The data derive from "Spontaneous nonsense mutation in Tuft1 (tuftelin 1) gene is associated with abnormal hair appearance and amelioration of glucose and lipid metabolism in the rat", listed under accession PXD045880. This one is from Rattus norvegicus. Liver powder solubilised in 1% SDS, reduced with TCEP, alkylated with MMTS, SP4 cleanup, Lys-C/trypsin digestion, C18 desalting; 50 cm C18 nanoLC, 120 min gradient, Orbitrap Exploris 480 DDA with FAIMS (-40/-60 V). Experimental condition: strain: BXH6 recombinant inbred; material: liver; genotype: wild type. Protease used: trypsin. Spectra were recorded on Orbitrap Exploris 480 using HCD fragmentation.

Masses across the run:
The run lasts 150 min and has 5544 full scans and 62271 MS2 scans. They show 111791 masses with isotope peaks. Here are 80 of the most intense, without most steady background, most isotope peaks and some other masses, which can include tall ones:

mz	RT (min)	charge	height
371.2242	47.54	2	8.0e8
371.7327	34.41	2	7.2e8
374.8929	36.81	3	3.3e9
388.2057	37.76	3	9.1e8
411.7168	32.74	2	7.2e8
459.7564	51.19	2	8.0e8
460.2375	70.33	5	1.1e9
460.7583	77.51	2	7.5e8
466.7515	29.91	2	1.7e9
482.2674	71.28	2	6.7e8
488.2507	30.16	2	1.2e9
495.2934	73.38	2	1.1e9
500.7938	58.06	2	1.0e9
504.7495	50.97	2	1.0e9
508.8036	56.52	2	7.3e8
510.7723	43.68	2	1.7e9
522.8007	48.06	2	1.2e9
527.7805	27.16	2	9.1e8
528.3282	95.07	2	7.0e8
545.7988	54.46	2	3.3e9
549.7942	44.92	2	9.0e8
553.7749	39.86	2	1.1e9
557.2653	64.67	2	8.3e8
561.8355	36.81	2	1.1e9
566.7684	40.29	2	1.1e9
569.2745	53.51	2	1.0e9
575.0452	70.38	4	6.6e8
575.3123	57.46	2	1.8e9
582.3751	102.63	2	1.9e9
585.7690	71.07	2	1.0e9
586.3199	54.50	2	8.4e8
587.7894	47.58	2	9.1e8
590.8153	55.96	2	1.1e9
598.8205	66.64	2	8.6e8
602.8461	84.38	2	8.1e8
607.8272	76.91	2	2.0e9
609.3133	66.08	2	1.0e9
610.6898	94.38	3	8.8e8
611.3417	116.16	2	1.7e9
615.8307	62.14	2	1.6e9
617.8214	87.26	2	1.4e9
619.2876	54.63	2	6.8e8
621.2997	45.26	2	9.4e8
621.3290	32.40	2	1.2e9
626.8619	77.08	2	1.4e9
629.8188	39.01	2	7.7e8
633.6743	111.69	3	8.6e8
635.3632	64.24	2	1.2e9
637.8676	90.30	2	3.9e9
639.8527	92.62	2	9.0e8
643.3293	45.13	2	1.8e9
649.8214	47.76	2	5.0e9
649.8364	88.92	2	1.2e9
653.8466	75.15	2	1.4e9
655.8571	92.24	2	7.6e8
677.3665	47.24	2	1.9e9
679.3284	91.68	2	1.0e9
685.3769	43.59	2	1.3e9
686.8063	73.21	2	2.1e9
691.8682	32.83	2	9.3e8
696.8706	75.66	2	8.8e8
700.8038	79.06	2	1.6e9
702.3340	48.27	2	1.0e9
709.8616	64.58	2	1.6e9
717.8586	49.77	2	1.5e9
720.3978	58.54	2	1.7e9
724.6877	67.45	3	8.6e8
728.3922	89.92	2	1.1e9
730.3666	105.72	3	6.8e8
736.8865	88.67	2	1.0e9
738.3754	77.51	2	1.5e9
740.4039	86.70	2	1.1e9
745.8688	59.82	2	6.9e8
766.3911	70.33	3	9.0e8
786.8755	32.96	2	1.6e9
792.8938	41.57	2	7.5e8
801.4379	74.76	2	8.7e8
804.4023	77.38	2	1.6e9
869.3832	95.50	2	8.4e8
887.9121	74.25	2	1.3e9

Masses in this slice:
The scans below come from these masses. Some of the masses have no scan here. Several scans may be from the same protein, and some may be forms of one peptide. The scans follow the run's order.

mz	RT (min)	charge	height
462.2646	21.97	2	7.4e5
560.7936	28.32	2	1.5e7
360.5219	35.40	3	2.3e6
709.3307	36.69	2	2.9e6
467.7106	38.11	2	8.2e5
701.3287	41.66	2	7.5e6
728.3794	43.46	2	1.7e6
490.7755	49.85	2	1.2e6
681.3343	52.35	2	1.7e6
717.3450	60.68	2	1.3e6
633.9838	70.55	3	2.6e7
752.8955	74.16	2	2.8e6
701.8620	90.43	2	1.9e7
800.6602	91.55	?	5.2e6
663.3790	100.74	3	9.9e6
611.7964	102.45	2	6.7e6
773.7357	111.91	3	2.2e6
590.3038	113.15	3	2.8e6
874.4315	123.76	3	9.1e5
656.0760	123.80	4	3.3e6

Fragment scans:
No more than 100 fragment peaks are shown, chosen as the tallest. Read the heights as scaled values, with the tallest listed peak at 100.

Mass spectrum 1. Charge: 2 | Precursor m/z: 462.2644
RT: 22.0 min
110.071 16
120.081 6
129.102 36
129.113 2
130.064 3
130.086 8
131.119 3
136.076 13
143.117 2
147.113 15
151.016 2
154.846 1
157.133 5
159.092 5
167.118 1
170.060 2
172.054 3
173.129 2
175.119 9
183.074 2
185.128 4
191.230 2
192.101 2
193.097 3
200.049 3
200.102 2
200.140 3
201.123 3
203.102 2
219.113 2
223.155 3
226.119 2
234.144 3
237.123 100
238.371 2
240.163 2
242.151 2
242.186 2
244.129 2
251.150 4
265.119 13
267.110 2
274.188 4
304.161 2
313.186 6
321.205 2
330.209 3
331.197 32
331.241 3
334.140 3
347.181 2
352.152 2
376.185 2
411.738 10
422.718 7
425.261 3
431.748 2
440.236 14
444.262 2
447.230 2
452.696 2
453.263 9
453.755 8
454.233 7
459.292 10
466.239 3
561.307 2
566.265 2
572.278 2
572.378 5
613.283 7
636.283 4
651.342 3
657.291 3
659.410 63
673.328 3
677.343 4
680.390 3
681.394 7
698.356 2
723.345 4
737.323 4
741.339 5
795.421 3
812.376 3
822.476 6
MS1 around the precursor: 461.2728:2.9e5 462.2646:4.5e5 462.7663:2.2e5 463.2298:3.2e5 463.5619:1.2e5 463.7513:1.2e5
Ion assignments:
147.113,y1 +K
234.144,y2 +S
331.197,y3 +P
459.292,y4 +K
572.378,y5 +L
659.410,y6 +S
330.209,y6^2
822.476,y7 +Y
411.738,y7^2
265.119,b2 +TY
352.152,b3 +S
129.102,y1-H2O
130.086,y1-NH3
313.186,y3-H2O
321.205,y6-H2O^2
334.140,b3-H2O
447.230,b4-H2O
237.123,a2
453.263,precursor-H2O^2
453.755,precursor-NH3^2
173.129,internal-SL-CO
201.123,internal-SL
242.186,internal-LK
136.076,imm. Y
Assignment: TYSLKPSK (high, 99%)

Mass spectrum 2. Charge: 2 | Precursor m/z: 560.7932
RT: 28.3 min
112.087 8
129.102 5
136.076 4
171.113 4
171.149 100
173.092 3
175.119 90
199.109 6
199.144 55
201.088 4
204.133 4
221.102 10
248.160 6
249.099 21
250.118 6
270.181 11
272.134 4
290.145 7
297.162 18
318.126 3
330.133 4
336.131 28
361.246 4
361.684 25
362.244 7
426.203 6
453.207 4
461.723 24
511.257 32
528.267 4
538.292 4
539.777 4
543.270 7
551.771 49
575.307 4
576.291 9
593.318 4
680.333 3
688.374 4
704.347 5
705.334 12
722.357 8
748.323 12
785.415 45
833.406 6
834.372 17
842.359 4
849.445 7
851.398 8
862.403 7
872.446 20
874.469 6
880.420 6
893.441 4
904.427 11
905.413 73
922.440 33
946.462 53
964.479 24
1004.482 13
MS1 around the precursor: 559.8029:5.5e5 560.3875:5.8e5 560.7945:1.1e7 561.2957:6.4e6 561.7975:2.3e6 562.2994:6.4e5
Ion assignments:
175.119,y1 +R
290.145,y2 +D
593.318,y4 +FR
297.162,y4^2
722.357,y5 +E
361.684,y5^2
851.398,y6 +E
426.203,y6^2
922.440,y7 +A
461.723,y7^2
511.257,y8^2 +V
199.144,b2 +VV
270.181,b3 +A
528.267,b5 +EE
946.462,b8 +FRD
272.134,y2-H2O
575.307,y4-H2O
576.291,y4-NH3
704.347,y5-H2O
705.334,y5-NH3
834.372,y6-NH3
904.427,y7-H2O
905.413,y7-NH3
453.207,y7-NH3^2
1004.482,y8-NH3
171.149,a2
171.113,internal-VA
173.092,internal-AE-CO
201.088,internal-AE
112.087,imm. R-NH3
Assignment: VVAEEFRDR (high, 99%)

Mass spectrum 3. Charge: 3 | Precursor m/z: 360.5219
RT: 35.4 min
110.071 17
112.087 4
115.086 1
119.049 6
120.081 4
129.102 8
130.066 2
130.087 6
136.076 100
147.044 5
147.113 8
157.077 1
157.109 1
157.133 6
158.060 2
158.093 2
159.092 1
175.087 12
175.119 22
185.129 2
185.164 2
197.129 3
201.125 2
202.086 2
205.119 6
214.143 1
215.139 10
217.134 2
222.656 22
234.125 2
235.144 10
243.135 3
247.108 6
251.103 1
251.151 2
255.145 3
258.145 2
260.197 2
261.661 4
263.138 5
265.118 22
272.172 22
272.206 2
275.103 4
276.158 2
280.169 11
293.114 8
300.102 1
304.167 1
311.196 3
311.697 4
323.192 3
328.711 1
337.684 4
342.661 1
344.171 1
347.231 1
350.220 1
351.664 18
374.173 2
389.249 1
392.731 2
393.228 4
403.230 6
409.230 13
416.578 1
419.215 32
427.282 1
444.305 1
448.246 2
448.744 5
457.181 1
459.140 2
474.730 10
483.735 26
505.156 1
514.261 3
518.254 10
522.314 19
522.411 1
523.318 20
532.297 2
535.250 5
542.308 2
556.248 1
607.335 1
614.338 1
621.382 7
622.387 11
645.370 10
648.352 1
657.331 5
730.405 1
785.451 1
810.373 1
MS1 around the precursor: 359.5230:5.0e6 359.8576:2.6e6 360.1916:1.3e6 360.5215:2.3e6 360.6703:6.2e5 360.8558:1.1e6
Ion assignments:
175.119,y1 +R
444.305,y3 +LR
222.656,y3^2
280.169,y4^2 +D
337.684,y5^2 +D
419.215,y6^2 +Y
483.735,y7^2 +E
243.135,b2 +LE
157.109,y1-H2O
158.093,y1-NH3
427.282,y3-NH3
214.143,y3-NH3^2
542.308,y4-NH3
657.331,y5-NH3
474.730,y7-H2O^2
215.139,a2
265.118,internal-EY-CO
275.103,internal-EY-H2O
293.114,internal-EY
112.087,imm. R-NH3
136.076,imm. Y
Assignment: LEYDDLRR (high, 99%)

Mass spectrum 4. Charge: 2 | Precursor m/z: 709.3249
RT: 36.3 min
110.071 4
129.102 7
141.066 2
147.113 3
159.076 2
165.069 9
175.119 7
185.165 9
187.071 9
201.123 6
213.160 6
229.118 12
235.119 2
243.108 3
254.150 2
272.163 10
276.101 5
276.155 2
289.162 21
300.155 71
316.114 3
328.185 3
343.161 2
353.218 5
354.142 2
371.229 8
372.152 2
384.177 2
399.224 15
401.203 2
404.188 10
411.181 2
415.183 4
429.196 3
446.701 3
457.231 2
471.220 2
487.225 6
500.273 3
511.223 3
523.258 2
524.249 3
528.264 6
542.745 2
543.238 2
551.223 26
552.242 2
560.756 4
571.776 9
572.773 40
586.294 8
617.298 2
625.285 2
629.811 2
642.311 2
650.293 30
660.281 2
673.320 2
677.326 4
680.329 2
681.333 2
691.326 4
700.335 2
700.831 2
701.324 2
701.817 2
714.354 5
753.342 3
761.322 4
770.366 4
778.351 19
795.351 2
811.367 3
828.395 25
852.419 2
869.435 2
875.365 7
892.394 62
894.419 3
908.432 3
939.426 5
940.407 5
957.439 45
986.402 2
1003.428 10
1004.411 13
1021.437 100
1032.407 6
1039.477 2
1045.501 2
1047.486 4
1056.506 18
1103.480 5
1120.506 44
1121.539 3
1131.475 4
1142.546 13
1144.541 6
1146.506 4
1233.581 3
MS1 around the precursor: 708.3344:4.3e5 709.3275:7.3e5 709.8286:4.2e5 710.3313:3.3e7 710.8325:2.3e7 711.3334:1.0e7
Ion assignments:
147.113,y1 +K
276.155,y2 +E
680.329,y5 +EFQ
795.351,y6 +D
908.432,y7 +L
1045.501,y8 +H
523.258,y8^2
1142.546,y9 +P
571.776,y9^2
276.101,b2 +M[Oxidation]Q
129.102,y1-H2O
677.326,precursor-CH4SO^2
110.071,imm. H
Assignment: M[Oxidation]QPHLDEFQEK (fairly high, 90%)

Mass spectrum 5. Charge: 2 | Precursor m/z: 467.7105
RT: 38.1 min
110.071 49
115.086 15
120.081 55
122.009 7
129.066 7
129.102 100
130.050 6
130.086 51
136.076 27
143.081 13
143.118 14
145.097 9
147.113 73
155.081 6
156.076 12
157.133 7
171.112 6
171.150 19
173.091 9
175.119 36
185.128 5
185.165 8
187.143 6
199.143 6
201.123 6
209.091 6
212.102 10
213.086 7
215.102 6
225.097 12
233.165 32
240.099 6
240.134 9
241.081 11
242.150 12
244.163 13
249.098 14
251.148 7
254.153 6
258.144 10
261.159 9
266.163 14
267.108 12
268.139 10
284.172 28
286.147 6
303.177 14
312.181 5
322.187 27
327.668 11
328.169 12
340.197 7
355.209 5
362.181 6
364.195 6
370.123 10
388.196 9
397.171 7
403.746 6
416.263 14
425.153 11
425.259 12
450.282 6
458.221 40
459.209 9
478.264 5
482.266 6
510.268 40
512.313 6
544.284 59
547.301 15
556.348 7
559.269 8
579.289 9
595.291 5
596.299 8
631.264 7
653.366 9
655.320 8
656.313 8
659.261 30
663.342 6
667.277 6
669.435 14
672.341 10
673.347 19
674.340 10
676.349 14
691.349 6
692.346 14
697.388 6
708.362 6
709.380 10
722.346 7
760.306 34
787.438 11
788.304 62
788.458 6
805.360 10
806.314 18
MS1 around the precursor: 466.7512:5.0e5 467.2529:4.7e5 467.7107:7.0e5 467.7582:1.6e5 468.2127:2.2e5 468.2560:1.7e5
Ion assignments:
147.113,y1 +K
425.153,y3 +C[Methylthio]E
667.277,y5 +LE
268.139,b2 +[Gln->pyro-Glu]-QR
510.268,b4 +LE
659.261,b5 +C[Methylthio]
788.304,b6 +E
129.102,y1-H2O
130.086,y1-NH3
258.144,y2-H2O
805.360,y6-H2O
364.195,b3-NH3
631.264,a5
760.306,a6
Assignment: [Gln->pyro-Glu]-QRLEC[Methylthio]EK (fairly high, 95%)

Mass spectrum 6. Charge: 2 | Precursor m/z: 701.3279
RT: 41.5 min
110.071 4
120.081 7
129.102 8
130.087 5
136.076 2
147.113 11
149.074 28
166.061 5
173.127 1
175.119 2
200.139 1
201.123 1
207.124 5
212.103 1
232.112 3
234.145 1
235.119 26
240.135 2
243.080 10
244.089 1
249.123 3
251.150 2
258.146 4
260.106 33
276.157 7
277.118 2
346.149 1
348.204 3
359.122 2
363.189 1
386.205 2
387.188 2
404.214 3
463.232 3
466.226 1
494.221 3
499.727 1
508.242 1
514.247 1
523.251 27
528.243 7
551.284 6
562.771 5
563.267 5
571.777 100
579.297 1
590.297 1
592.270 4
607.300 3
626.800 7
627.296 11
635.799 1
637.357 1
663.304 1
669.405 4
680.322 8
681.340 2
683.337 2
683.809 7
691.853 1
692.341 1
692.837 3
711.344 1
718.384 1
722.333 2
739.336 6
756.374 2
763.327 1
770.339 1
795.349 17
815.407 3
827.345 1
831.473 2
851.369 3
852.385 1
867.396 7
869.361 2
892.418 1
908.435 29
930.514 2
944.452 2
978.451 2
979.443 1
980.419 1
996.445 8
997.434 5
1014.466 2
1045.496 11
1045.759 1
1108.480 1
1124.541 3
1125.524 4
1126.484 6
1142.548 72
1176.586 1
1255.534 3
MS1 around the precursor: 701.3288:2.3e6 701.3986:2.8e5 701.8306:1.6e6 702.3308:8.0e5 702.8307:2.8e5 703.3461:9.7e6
Compared with scan 4, this peptide measures about 15.99 Da lighter. Shared peaks include scan 4's y2, y5, y6, y7, y8, y8^2, y9 and y9^2. Shifted by that mass: scan 4's b2 to 260.106.
Ion assignments:
147.113,y1 +K
276.157,y2 +E
404.214,y3 +Q
551.284,y4 +F
680.322,y5 +E
795.349,y6 +D
908.435,y7 +L
1045.496,y8 +H
523.251,y8^2
1142.548,y9 +P
571.777,y9^2
635.799,y10^2 +Q
260.106,b2 +MQ
494.221,b4 +PH
607.300,b5 +L
722.333,b6 +D
851.369,b7 +E
499.727,b8^2 +F
1126.484,b9 +Q
1255.534,b10 +E
129.102,y1-H2O
130.087,y1-NH3
258.146,y2-H2O
386.205,y3-H2O
387.188,y3-NH3
663.304,y5-NH3
514.247,y8-H2O^2
1124.541,y9-H2O
1125.524,y9-NH3
562.771,y9-H2O^2
563.267,y9-NH3^2
626.800,y10-H2O^2
627.296,y10-NH3^2
243.080,b2-NH3
980.419,b8-H2O
1108.480,b9-H2O
232.112,a2
466.226,a4
207.124,internal-PH-CO
235.119,internal-PH
249.123,internal-EF-CO
251.150,internal-HL
277.118,internal-EF
348.204,internal-PHL
463.232,internal-PHLD
592.270,internal-PHLDE
739.336,internal-PHLDEF
110.071,imm. H
120.081,imm. F
Assignment: MQPHLDEFQEK (high, 99%)

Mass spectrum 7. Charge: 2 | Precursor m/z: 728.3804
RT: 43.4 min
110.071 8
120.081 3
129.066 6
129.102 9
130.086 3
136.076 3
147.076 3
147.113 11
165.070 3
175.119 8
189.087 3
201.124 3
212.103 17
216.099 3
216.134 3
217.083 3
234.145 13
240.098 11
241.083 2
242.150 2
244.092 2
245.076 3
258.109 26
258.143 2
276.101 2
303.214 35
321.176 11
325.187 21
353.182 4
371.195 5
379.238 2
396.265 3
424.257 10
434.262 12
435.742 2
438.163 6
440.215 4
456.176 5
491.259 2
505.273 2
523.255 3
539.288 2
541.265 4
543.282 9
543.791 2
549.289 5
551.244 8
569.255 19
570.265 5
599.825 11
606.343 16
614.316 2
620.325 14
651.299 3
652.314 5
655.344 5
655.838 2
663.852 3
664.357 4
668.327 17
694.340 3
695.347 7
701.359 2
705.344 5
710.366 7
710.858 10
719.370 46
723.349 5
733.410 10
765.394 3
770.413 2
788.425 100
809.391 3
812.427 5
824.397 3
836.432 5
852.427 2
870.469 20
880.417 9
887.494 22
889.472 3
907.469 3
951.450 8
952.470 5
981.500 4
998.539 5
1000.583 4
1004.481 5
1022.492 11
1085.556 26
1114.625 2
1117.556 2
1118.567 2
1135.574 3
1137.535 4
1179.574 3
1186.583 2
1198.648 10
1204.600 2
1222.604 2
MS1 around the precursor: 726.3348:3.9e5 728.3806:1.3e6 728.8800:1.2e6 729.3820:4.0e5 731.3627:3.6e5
Ion assignments:
147.113,y1 +K
234.145,y2 +S
321.176,y3 +S
434.262,y4 +L
549.289,y5 +D
620.325,y6 +A
733.410,y7 +I
870.469,y8 +H
435.742,y8^2
998.539,y9 +Q
1085.556,y10 +S
543.282,y10^2
1198.648,y11 +I
599.825,y11^2
663.852,y12^2 +Q
258.109,b2 +EQ
371.195,b3 +I
723.349,b6 +SQH
836.432,b7 +I
907.469,b8 +A
1022.492,b9 +D
1135.574,b10 +L
1222.604,b11 +S
129.102,y1-H2O
130.086,y1-NH3
216.134,y2-H2O
981.500,y9-NH3
491.259,y9-NH3^2
655.344,y12-NH3^2
240.098,b2-H2O
241.083,b2-NH3
353.182,b3-H2O
440.215,b4-H2O
569.255,b5-NH3
705.344,b6-H2O
1004.481,b9-H2O
1117.556,b10-H2O
1118.567,b10-NH3
1204.600,b11-H2O
695.347,a6
719.370,precursor-H2O^2
201.124,internal-IS
216.099,internal-SQ
242.150,internal-QI
110.071,imm. H
664.357,y12^2 13C
Assignment: EQISQHIADLSSK (high, 99%)

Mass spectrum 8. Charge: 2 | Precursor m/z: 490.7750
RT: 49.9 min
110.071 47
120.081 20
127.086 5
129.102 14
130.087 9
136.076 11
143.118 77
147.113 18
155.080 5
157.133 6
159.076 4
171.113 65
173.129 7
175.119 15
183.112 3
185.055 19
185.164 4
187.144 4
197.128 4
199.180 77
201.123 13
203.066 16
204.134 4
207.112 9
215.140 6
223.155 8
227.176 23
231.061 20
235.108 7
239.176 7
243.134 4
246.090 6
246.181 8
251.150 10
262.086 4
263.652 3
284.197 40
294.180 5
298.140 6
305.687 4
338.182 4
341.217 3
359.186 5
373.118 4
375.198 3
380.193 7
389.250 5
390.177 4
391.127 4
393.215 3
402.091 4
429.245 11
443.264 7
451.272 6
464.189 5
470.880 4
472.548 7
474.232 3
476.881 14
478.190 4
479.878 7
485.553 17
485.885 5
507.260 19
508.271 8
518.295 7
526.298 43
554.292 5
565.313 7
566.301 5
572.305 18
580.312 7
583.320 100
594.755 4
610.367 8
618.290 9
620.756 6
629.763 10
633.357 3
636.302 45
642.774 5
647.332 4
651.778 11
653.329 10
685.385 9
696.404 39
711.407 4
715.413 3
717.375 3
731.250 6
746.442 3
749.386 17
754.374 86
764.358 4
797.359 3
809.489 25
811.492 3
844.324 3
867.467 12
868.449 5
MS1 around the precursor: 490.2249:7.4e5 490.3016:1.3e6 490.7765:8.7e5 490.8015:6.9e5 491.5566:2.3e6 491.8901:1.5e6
Ion assignments:
175.119,y1 +R
338.182,y2 +Y
451.272,y3 +L
566.301,y4 +D
653.329,y5 +S
754.374,y6 +T
867.467,y7 +I
227.176,b2 +II
636.302,y5-NH3
199.180,a2
136.076,imm. Y
Assignment: IITSDLYR (high, 99%)
Likely co-fragmented peptide: AVLLGPPGAGK, 2+, precursor 490.30. Ions: y1 147.113, b2 171.113, y2 204.134, b3 284.197, y5 429.245, y6 526.298, y7 583.320, y8 696.404, y9 809.489

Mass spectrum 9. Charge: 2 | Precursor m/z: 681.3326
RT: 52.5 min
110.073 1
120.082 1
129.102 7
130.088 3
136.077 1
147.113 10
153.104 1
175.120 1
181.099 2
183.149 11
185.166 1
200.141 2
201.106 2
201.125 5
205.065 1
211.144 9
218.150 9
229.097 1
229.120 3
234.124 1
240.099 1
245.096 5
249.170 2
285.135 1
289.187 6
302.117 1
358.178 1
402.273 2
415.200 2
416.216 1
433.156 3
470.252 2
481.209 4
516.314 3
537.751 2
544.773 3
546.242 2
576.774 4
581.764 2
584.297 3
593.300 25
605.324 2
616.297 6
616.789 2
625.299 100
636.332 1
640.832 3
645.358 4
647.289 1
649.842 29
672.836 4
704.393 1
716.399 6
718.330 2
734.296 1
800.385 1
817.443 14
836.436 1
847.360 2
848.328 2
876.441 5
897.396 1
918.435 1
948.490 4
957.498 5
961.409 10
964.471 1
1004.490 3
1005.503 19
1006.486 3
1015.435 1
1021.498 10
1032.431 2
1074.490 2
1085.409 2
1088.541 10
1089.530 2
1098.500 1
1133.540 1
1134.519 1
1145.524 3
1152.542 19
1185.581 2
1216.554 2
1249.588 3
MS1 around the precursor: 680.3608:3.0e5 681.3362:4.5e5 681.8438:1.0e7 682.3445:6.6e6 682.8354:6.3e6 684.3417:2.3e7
Ion assignments:
175.120,y1 +R
605.324,y5
704.393,y6 +V
876.441,y8 +GD
1004.490,y9 +Q
1133.540,y10 +E
229.120,b2 +DL
201.125,a2
Assignment: DLEQGDVSETIR (medium, 70%)

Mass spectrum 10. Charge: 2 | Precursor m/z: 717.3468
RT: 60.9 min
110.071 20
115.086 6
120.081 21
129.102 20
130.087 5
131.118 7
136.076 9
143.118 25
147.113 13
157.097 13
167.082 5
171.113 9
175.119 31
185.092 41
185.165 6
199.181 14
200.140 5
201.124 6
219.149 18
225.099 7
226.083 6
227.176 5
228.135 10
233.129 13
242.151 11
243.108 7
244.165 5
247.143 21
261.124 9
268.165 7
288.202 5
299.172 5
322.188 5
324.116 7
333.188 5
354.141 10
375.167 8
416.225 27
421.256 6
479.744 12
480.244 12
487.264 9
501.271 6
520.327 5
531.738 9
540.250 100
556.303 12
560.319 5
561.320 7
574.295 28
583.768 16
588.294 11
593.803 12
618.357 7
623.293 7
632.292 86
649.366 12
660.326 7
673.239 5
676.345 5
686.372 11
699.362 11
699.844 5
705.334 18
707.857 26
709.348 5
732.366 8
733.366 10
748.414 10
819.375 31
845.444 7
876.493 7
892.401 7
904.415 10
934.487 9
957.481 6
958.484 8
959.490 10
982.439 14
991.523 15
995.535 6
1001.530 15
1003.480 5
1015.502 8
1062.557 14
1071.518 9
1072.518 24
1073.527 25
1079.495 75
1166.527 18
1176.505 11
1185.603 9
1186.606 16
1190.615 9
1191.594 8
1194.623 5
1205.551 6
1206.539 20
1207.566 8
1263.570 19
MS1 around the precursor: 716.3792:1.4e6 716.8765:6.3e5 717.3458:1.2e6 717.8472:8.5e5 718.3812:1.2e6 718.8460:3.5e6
Ion assignments:
175.119,y1 +R
416.225,y4 +PGS
487.264,y5 +A
574.295,y6 +S
705.334,y7 +M
819.375,y8 +N
982.439,y9 +Y
1079.495,y10 +P
540.250,y10^2
1166.527,y11 +S
583.768,y11^2
1263.570,y12 +P
632.292,y12^2
171.113,b2 +GL
268.165,b3 +P
531.738,y10-NH3^2
623.293,y12-H2O^2
143.118,a2
375.167,internal-PYN
136.076,imm. Y
Assignment: GLPSPYNMSAPGSR (high, 99%)
Likely co-fragmented peptide: FVIGGPQGDAGVTGR, 2+, precursor 715.87. Ions: b2 247.143, y3 333.188, y8 732.366, y10 957.481, y12 1071.518

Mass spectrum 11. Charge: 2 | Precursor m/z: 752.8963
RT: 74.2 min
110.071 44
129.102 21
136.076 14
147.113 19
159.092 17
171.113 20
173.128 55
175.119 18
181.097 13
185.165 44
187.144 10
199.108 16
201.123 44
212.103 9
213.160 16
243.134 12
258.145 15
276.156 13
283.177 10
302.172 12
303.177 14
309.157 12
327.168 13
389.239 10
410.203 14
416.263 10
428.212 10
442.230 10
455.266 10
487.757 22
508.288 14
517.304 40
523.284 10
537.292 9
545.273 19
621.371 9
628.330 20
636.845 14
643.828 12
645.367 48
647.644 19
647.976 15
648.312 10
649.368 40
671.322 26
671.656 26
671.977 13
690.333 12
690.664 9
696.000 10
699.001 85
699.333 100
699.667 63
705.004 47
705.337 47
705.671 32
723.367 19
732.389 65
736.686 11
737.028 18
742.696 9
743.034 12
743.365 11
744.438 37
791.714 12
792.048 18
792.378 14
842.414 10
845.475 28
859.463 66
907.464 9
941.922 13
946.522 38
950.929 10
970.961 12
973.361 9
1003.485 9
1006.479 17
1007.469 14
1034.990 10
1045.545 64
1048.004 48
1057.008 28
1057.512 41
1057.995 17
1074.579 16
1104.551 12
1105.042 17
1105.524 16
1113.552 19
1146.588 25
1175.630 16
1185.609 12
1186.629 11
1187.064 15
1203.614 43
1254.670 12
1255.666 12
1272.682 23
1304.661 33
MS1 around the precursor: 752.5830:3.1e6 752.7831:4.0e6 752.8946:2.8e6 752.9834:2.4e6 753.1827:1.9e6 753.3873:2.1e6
Ion assignments:
175.119,y1 +R
303.177,y2 +Q
416.263,y3 +L
645.367,y5 +QT
744.438,y6 +V
859.463,y7 +D
1045.545,y8 +W
1146.588,y9 +T
1203.614,y10 +G
1304.661,y11 +T
201.123,b2 +SL
302.172,b3 +T
1185.609,y10-H2O
643.828,y11-H2O^2
442.230,b5-H2O
173.128,a2
159.092,imm. W
Assignment: SLTGTWDVQTLQR (high, 99%)

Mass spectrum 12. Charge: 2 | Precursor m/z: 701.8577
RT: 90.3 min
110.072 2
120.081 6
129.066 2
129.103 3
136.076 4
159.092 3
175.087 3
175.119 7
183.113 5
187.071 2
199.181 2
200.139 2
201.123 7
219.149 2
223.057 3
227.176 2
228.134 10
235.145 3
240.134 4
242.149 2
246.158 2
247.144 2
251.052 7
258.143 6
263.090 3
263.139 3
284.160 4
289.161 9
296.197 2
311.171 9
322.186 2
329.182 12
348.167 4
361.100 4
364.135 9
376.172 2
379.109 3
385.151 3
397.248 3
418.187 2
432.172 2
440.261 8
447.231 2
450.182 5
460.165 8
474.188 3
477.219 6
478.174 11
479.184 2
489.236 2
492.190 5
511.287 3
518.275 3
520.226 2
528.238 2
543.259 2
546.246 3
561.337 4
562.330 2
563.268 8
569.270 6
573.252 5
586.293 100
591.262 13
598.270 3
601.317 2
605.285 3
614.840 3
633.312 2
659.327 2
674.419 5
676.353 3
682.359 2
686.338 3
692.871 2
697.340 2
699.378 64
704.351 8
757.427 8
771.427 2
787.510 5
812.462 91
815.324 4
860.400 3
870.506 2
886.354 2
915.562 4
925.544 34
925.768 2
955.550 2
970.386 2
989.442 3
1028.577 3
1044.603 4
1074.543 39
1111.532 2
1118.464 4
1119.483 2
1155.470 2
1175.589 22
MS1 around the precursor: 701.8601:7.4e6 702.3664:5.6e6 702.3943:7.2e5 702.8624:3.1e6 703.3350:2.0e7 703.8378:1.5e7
Ion assignments:
175.119,y1 +R
289.161,y2 +N
489.236,y4 +AE
586.293,y5 +P
699.378,y6 +L
812.462,y7 +I
925.544,y8 +I
1074.543,y9 +C[Methylthio]
1175.589,y10 +T
129.066,b2 +AG
228.134,b3 +V
329.182,b4 +T
478.174,b5 +C[Methylthio]
591.262,b6 +I
704.351,b7 +I
569.270,y5-NH3
311.171,b4-H2O
460.165,b5-H2O
573.252,b6-H2O
686.338,b7-H2O
200.139,a3
450.182,a5
563.268,a6
676.353,a7
183.113,internal-VT-H2O
199.181,internal-II-CO
201.123,internal-VT
223.057,internal-TC[Methylthio]-CO
227.176,internal-II
240.134,internal-GVT-H2O
251.052,internal-TC[Methylthio]
258.143,internal-GVT
263.090,internal-C[Methylthio]I
364.135,internal-TC[Methylthio]I
376.172,internal-C[Methylthio]II
477.219,internal-TC[Methylthio]II
Assignment: AGVTC[Methylthio]IILPAENR (fairly high, 90%)

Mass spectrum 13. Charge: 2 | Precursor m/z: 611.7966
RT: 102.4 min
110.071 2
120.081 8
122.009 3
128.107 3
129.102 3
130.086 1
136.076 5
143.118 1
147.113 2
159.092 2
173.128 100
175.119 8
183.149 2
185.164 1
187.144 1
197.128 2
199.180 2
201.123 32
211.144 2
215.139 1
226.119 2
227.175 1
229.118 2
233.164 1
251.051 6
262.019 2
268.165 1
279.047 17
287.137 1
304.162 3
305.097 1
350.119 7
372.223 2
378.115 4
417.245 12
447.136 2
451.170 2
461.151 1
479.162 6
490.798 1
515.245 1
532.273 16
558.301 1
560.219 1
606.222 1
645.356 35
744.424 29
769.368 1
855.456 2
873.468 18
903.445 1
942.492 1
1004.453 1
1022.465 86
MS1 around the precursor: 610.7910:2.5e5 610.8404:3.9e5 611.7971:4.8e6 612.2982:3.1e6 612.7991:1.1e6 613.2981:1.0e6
Ion assignments:
175.119,y1 +R
304.162,y2 +E
417.245,y3 +L
532.273,y4 +D
645.356,y5 +L
744.424,y6 +V
873.468,y7 +E
1022.465,y8 +C[Methylthio]
201.123,b2 +SI
350.119,b3 +C[Methylthio]
479.162,b4 +E
287.137,y2-NH3
515.245,y4-NH3
855.456,y7-H2O
1004.453,y8-H2O
461.151,b4-H2O
560.219,b5-H2O
173.128,a2
451.170,a4
229.118,internal-EV
251.051,internal-C[Methylthio]E-CO
279.047,internal-C[Methylthio]E
378.115,internal-C[Methylthio]EV
Assignment: SIC[Methylthio]EVLDLER (high, 99%)

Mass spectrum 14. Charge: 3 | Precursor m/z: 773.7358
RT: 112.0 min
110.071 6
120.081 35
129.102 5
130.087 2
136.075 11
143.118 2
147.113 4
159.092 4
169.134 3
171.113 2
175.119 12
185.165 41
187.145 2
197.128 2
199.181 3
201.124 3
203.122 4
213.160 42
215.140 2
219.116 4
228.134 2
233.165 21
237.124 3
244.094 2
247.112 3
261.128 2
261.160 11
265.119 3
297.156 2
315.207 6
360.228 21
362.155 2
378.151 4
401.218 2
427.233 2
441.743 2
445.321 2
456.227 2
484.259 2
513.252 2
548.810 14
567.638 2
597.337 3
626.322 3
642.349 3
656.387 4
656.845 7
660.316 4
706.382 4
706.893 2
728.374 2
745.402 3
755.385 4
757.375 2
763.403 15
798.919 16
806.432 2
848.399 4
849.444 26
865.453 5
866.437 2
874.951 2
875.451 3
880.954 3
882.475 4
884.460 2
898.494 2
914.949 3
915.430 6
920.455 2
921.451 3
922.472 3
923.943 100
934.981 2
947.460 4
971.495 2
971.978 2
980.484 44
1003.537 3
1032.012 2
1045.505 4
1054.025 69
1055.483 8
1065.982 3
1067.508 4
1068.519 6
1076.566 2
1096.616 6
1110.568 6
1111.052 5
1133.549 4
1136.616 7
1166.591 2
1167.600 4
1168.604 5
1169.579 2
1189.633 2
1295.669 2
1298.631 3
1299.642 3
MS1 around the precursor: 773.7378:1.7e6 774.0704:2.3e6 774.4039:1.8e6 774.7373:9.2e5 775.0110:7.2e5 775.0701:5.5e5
Ion assignments:
175.119,y1 +R
656.387,y5
882.475,y7 +PE
441.743,y7^2
1096.616,y9 +TI
548.810,y9^2
656.845,y11^2 +TD
706.382,y12^2 +V
763.403,y13^2 +N
798.919,y14^2 +A
849.444,y15^2 +T
923.943,y16^2 +C[Methylthio]
980.484,y17^2 +I
1054.025,y18^2 +F
1110.568,y19^2 +L
213.160,b2 +VL
360.228,b3 +F
865.453,y7-NH3
1295.669,y11-NH3
915.430,y16-NH3^2
971.978,y17-NH3^2
1045.505,y18-NH3^2
185.165,a2
187.145,internal-TI-CO
197.128,internal-TI-H2O
201.124,internal-VT
215.140,internal-TI
233.165,internal-LF-CO
261.160,internal-LF
120.081,imm. F
Assignment: VLFIC[Methylthio]TANVTDTIPEPLRDR (high, 99%)

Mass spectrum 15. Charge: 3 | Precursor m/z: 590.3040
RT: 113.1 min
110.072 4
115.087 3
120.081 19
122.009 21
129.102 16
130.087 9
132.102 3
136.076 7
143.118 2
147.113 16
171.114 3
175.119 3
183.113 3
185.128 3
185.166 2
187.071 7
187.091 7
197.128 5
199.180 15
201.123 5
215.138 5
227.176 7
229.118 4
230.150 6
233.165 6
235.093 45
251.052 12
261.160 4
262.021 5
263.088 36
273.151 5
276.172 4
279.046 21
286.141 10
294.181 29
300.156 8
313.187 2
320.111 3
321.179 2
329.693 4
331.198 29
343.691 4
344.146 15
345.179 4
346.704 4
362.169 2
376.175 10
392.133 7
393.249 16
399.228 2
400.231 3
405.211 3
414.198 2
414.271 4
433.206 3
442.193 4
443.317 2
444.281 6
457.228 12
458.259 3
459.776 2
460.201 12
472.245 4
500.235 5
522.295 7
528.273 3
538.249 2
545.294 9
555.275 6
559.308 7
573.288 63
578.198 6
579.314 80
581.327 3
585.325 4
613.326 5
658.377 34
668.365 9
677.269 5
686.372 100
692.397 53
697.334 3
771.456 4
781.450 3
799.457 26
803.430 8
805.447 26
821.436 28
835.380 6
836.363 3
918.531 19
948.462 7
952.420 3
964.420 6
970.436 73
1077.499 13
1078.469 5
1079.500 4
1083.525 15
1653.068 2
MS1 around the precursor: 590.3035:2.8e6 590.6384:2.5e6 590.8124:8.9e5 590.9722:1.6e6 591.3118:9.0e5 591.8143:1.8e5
Ion assignments:
147.113,y1 +K
294.181,y2 +F
393.249,y3 +V
197.128,y3^2
522.295,y4 +E
579.314,y5 +G
692.397,y6 +I
346.704,y6^2
821.436,y7 +E
970.436,y8 +C[Methylthio]
1083.525,y9 +I
230.150,b2 +TK
345.179,b3 +D
460.201,b4 +D
573.288,b5 +I
686.372,b6 +I
343.691,b6^2
799.457,b7 +I
400.231,b7^2
948.462,b8 +C[Methylthio]
1077.499,b9 +E
129.102,y1-H2O
130.087,y1-NH3
276.172,y2-H2O
803.430,y7-H2O
952.420,y8-H2O
442.193,b4-H2O
555.275,b5-H2O
668.365,b6-H2O
781.450,b7-H2O
545.294,a5
658.377,a6
771.456,a7
143.118,internal-IG-CO
171.114,internal-IG
187.071,internal-GE
199.180,internal-II-CO
201.123,internal-DI-CO
227.176,internal-II
229.118,internal-DI
235.093,internal-IC[Methylthio]-CO
251.052,internal-C[Methylthio]E-CO
263.088,internal-IC[Methylthio]
279.046,internal-C[Methylthio]E
286.141,internal-GEV
300.156,internal-EIG
344.146,internal-DDI
376.175,internal-IIC[Methylthio]
392.133,internal-IC[Methylthio]E
433.206,internal-GEVF
457.228,internal-DDII
120.081,imm. F
Assignment: TKDDIIIC[Methylthio]EIGEVFK (high, 99%)

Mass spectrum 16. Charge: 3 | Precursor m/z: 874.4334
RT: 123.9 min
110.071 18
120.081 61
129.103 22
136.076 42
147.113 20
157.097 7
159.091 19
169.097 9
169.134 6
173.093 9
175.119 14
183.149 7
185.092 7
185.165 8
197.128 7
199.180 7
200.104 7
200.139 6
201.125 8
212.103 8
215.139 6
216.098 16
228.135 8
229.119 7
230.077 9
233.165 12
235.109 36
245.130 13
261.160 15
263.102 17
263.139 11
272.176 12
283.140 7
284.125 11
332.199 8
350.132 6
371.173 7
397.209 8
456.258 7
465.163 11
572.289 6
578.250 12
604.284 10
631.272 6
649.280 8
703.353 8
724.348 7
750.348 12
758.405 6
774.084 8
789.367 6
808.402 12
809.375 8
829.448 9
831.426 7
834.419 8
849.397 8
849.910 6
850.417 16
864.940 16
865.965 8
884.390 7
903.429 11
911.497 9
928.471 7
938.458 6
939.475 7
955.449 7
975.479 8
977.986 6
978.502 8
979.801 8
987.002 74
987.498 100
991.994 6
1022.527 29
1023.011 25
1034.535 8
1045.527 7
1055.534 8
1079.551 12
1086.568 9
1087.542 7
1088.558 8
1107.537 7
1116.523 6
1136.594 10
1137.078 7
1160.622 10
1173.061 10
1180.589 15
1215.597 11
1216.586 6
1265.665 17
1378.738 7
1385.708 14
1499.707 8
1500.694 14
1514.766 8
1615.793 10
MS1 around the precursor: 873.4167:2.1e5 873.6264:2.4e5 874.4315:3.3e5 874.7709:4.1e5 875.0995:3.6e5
Ion assignments:
175.119,y1 +R
604.284,y4 +EHY
703.353,y5 +V
850.417,y6 +F
987.498,y7 +H
1086.568,y8 +V
1215.597,y9 +E
1385.708,y11 +GL
1514.766,y12 +E
1615.793,y13 +T
808.402,y13^2
864.940,y14^2 +I
938.458,y15^2 +F
987.002,y16^2 +P
1022.527,y17^2 +A
1136.594,y19^2 +DL
263.102,b2 +DF
350.132,b3 +S
465.163,b4 +D
578.250,b5 +L
649.280,b6 +A
1107.537,b10
977.986,y16-H2O^2
978.502,y16-NH3^2
631.272,b6-H2O
235.109,a2
1079.551,a10
169.097,internal-AP
197.128,internal-IT-H2O
201.125,internal-DL-CO
215.139,internal-IT
229.119,internal-DL
233.165,internal-FI-CO
245.130,internal-PF
261.160,internal-FI
397.209,internal-DLAP
110.071,imm. H
120.081,imm. F
136.076,imm. Y
Assignment: DFSDLAPFITEGLEVHFVEHYR (high, 99%)

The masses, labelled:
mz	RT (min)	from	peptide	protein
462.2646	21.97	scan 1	TYSLKPSK	Nipsnap3b
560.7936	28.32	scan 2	VVAEEFRDR	Apoa1
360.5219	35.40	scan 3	LEYDDLRR	Dsp
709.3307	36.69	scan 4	M[Oxidation]QPHLDEFQEK	Apoa1
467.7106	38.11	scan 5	[Gln->pyro-Glu]-QRLEC[Methylthio]EK	Dsp
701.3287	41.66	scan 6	MQPHLDEFQEK	Apoa1
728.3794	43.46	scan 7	EQISQHIADLSSK	Lig3
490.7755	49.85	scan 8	IITSDLYR	Eif2b5
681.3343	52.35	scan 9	DLEQGDVSETIR (uncertain)	Lig3, if the peptide is right
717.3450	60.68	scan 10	GLPSPYNMSAPGSR	Dsp
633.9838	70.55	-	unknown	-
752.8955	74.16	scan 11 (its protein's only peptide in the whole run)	SLTGTWDVQTLQR	Man2b2 (rests on one peptide)
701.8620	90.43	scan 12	AGVTC[Methylthio]IILPAENR	Lonp1
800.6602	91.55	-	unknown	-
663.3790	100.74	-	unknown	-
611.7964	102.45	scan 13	SIC[Methylthio]EVLDLER	Dek
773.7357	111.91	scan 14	VLFIC[Methylthio]TANVTDTIPEPLRDR	Lonp1
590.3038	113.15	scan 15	TKDDIIIC[Methylthio]EIGEVFK	Samm50
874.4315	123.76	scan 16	DFSDLAPFITEGLEVHFVEHYR	Lonp1
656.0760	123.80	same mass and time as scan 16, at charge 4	DFSDLAPFITEGLEVHFVEHYR	Lonp1

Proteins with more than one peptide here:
- Scans 2, 4 and 6: 2 peptides of Apolipoprotein A-I (Apoa1, P04639). These scans cover residues 120-130 and 162-170 of its 259 residues.
- Scans 3, 5 and 10: 3 peptides of Desmoplakin (Dsp, F1LMV6). These scans cover residues 1736-1743, 1858-1864 and 2819-2832 of its 2877 residues.
- Scans 12, 14 and 16: 3 peptides of Lon protease homolog, mitochondrial (Lonp1, Q924S5). These scans cover residues 623-642, 895-907 and 909-930 of its 950 residues.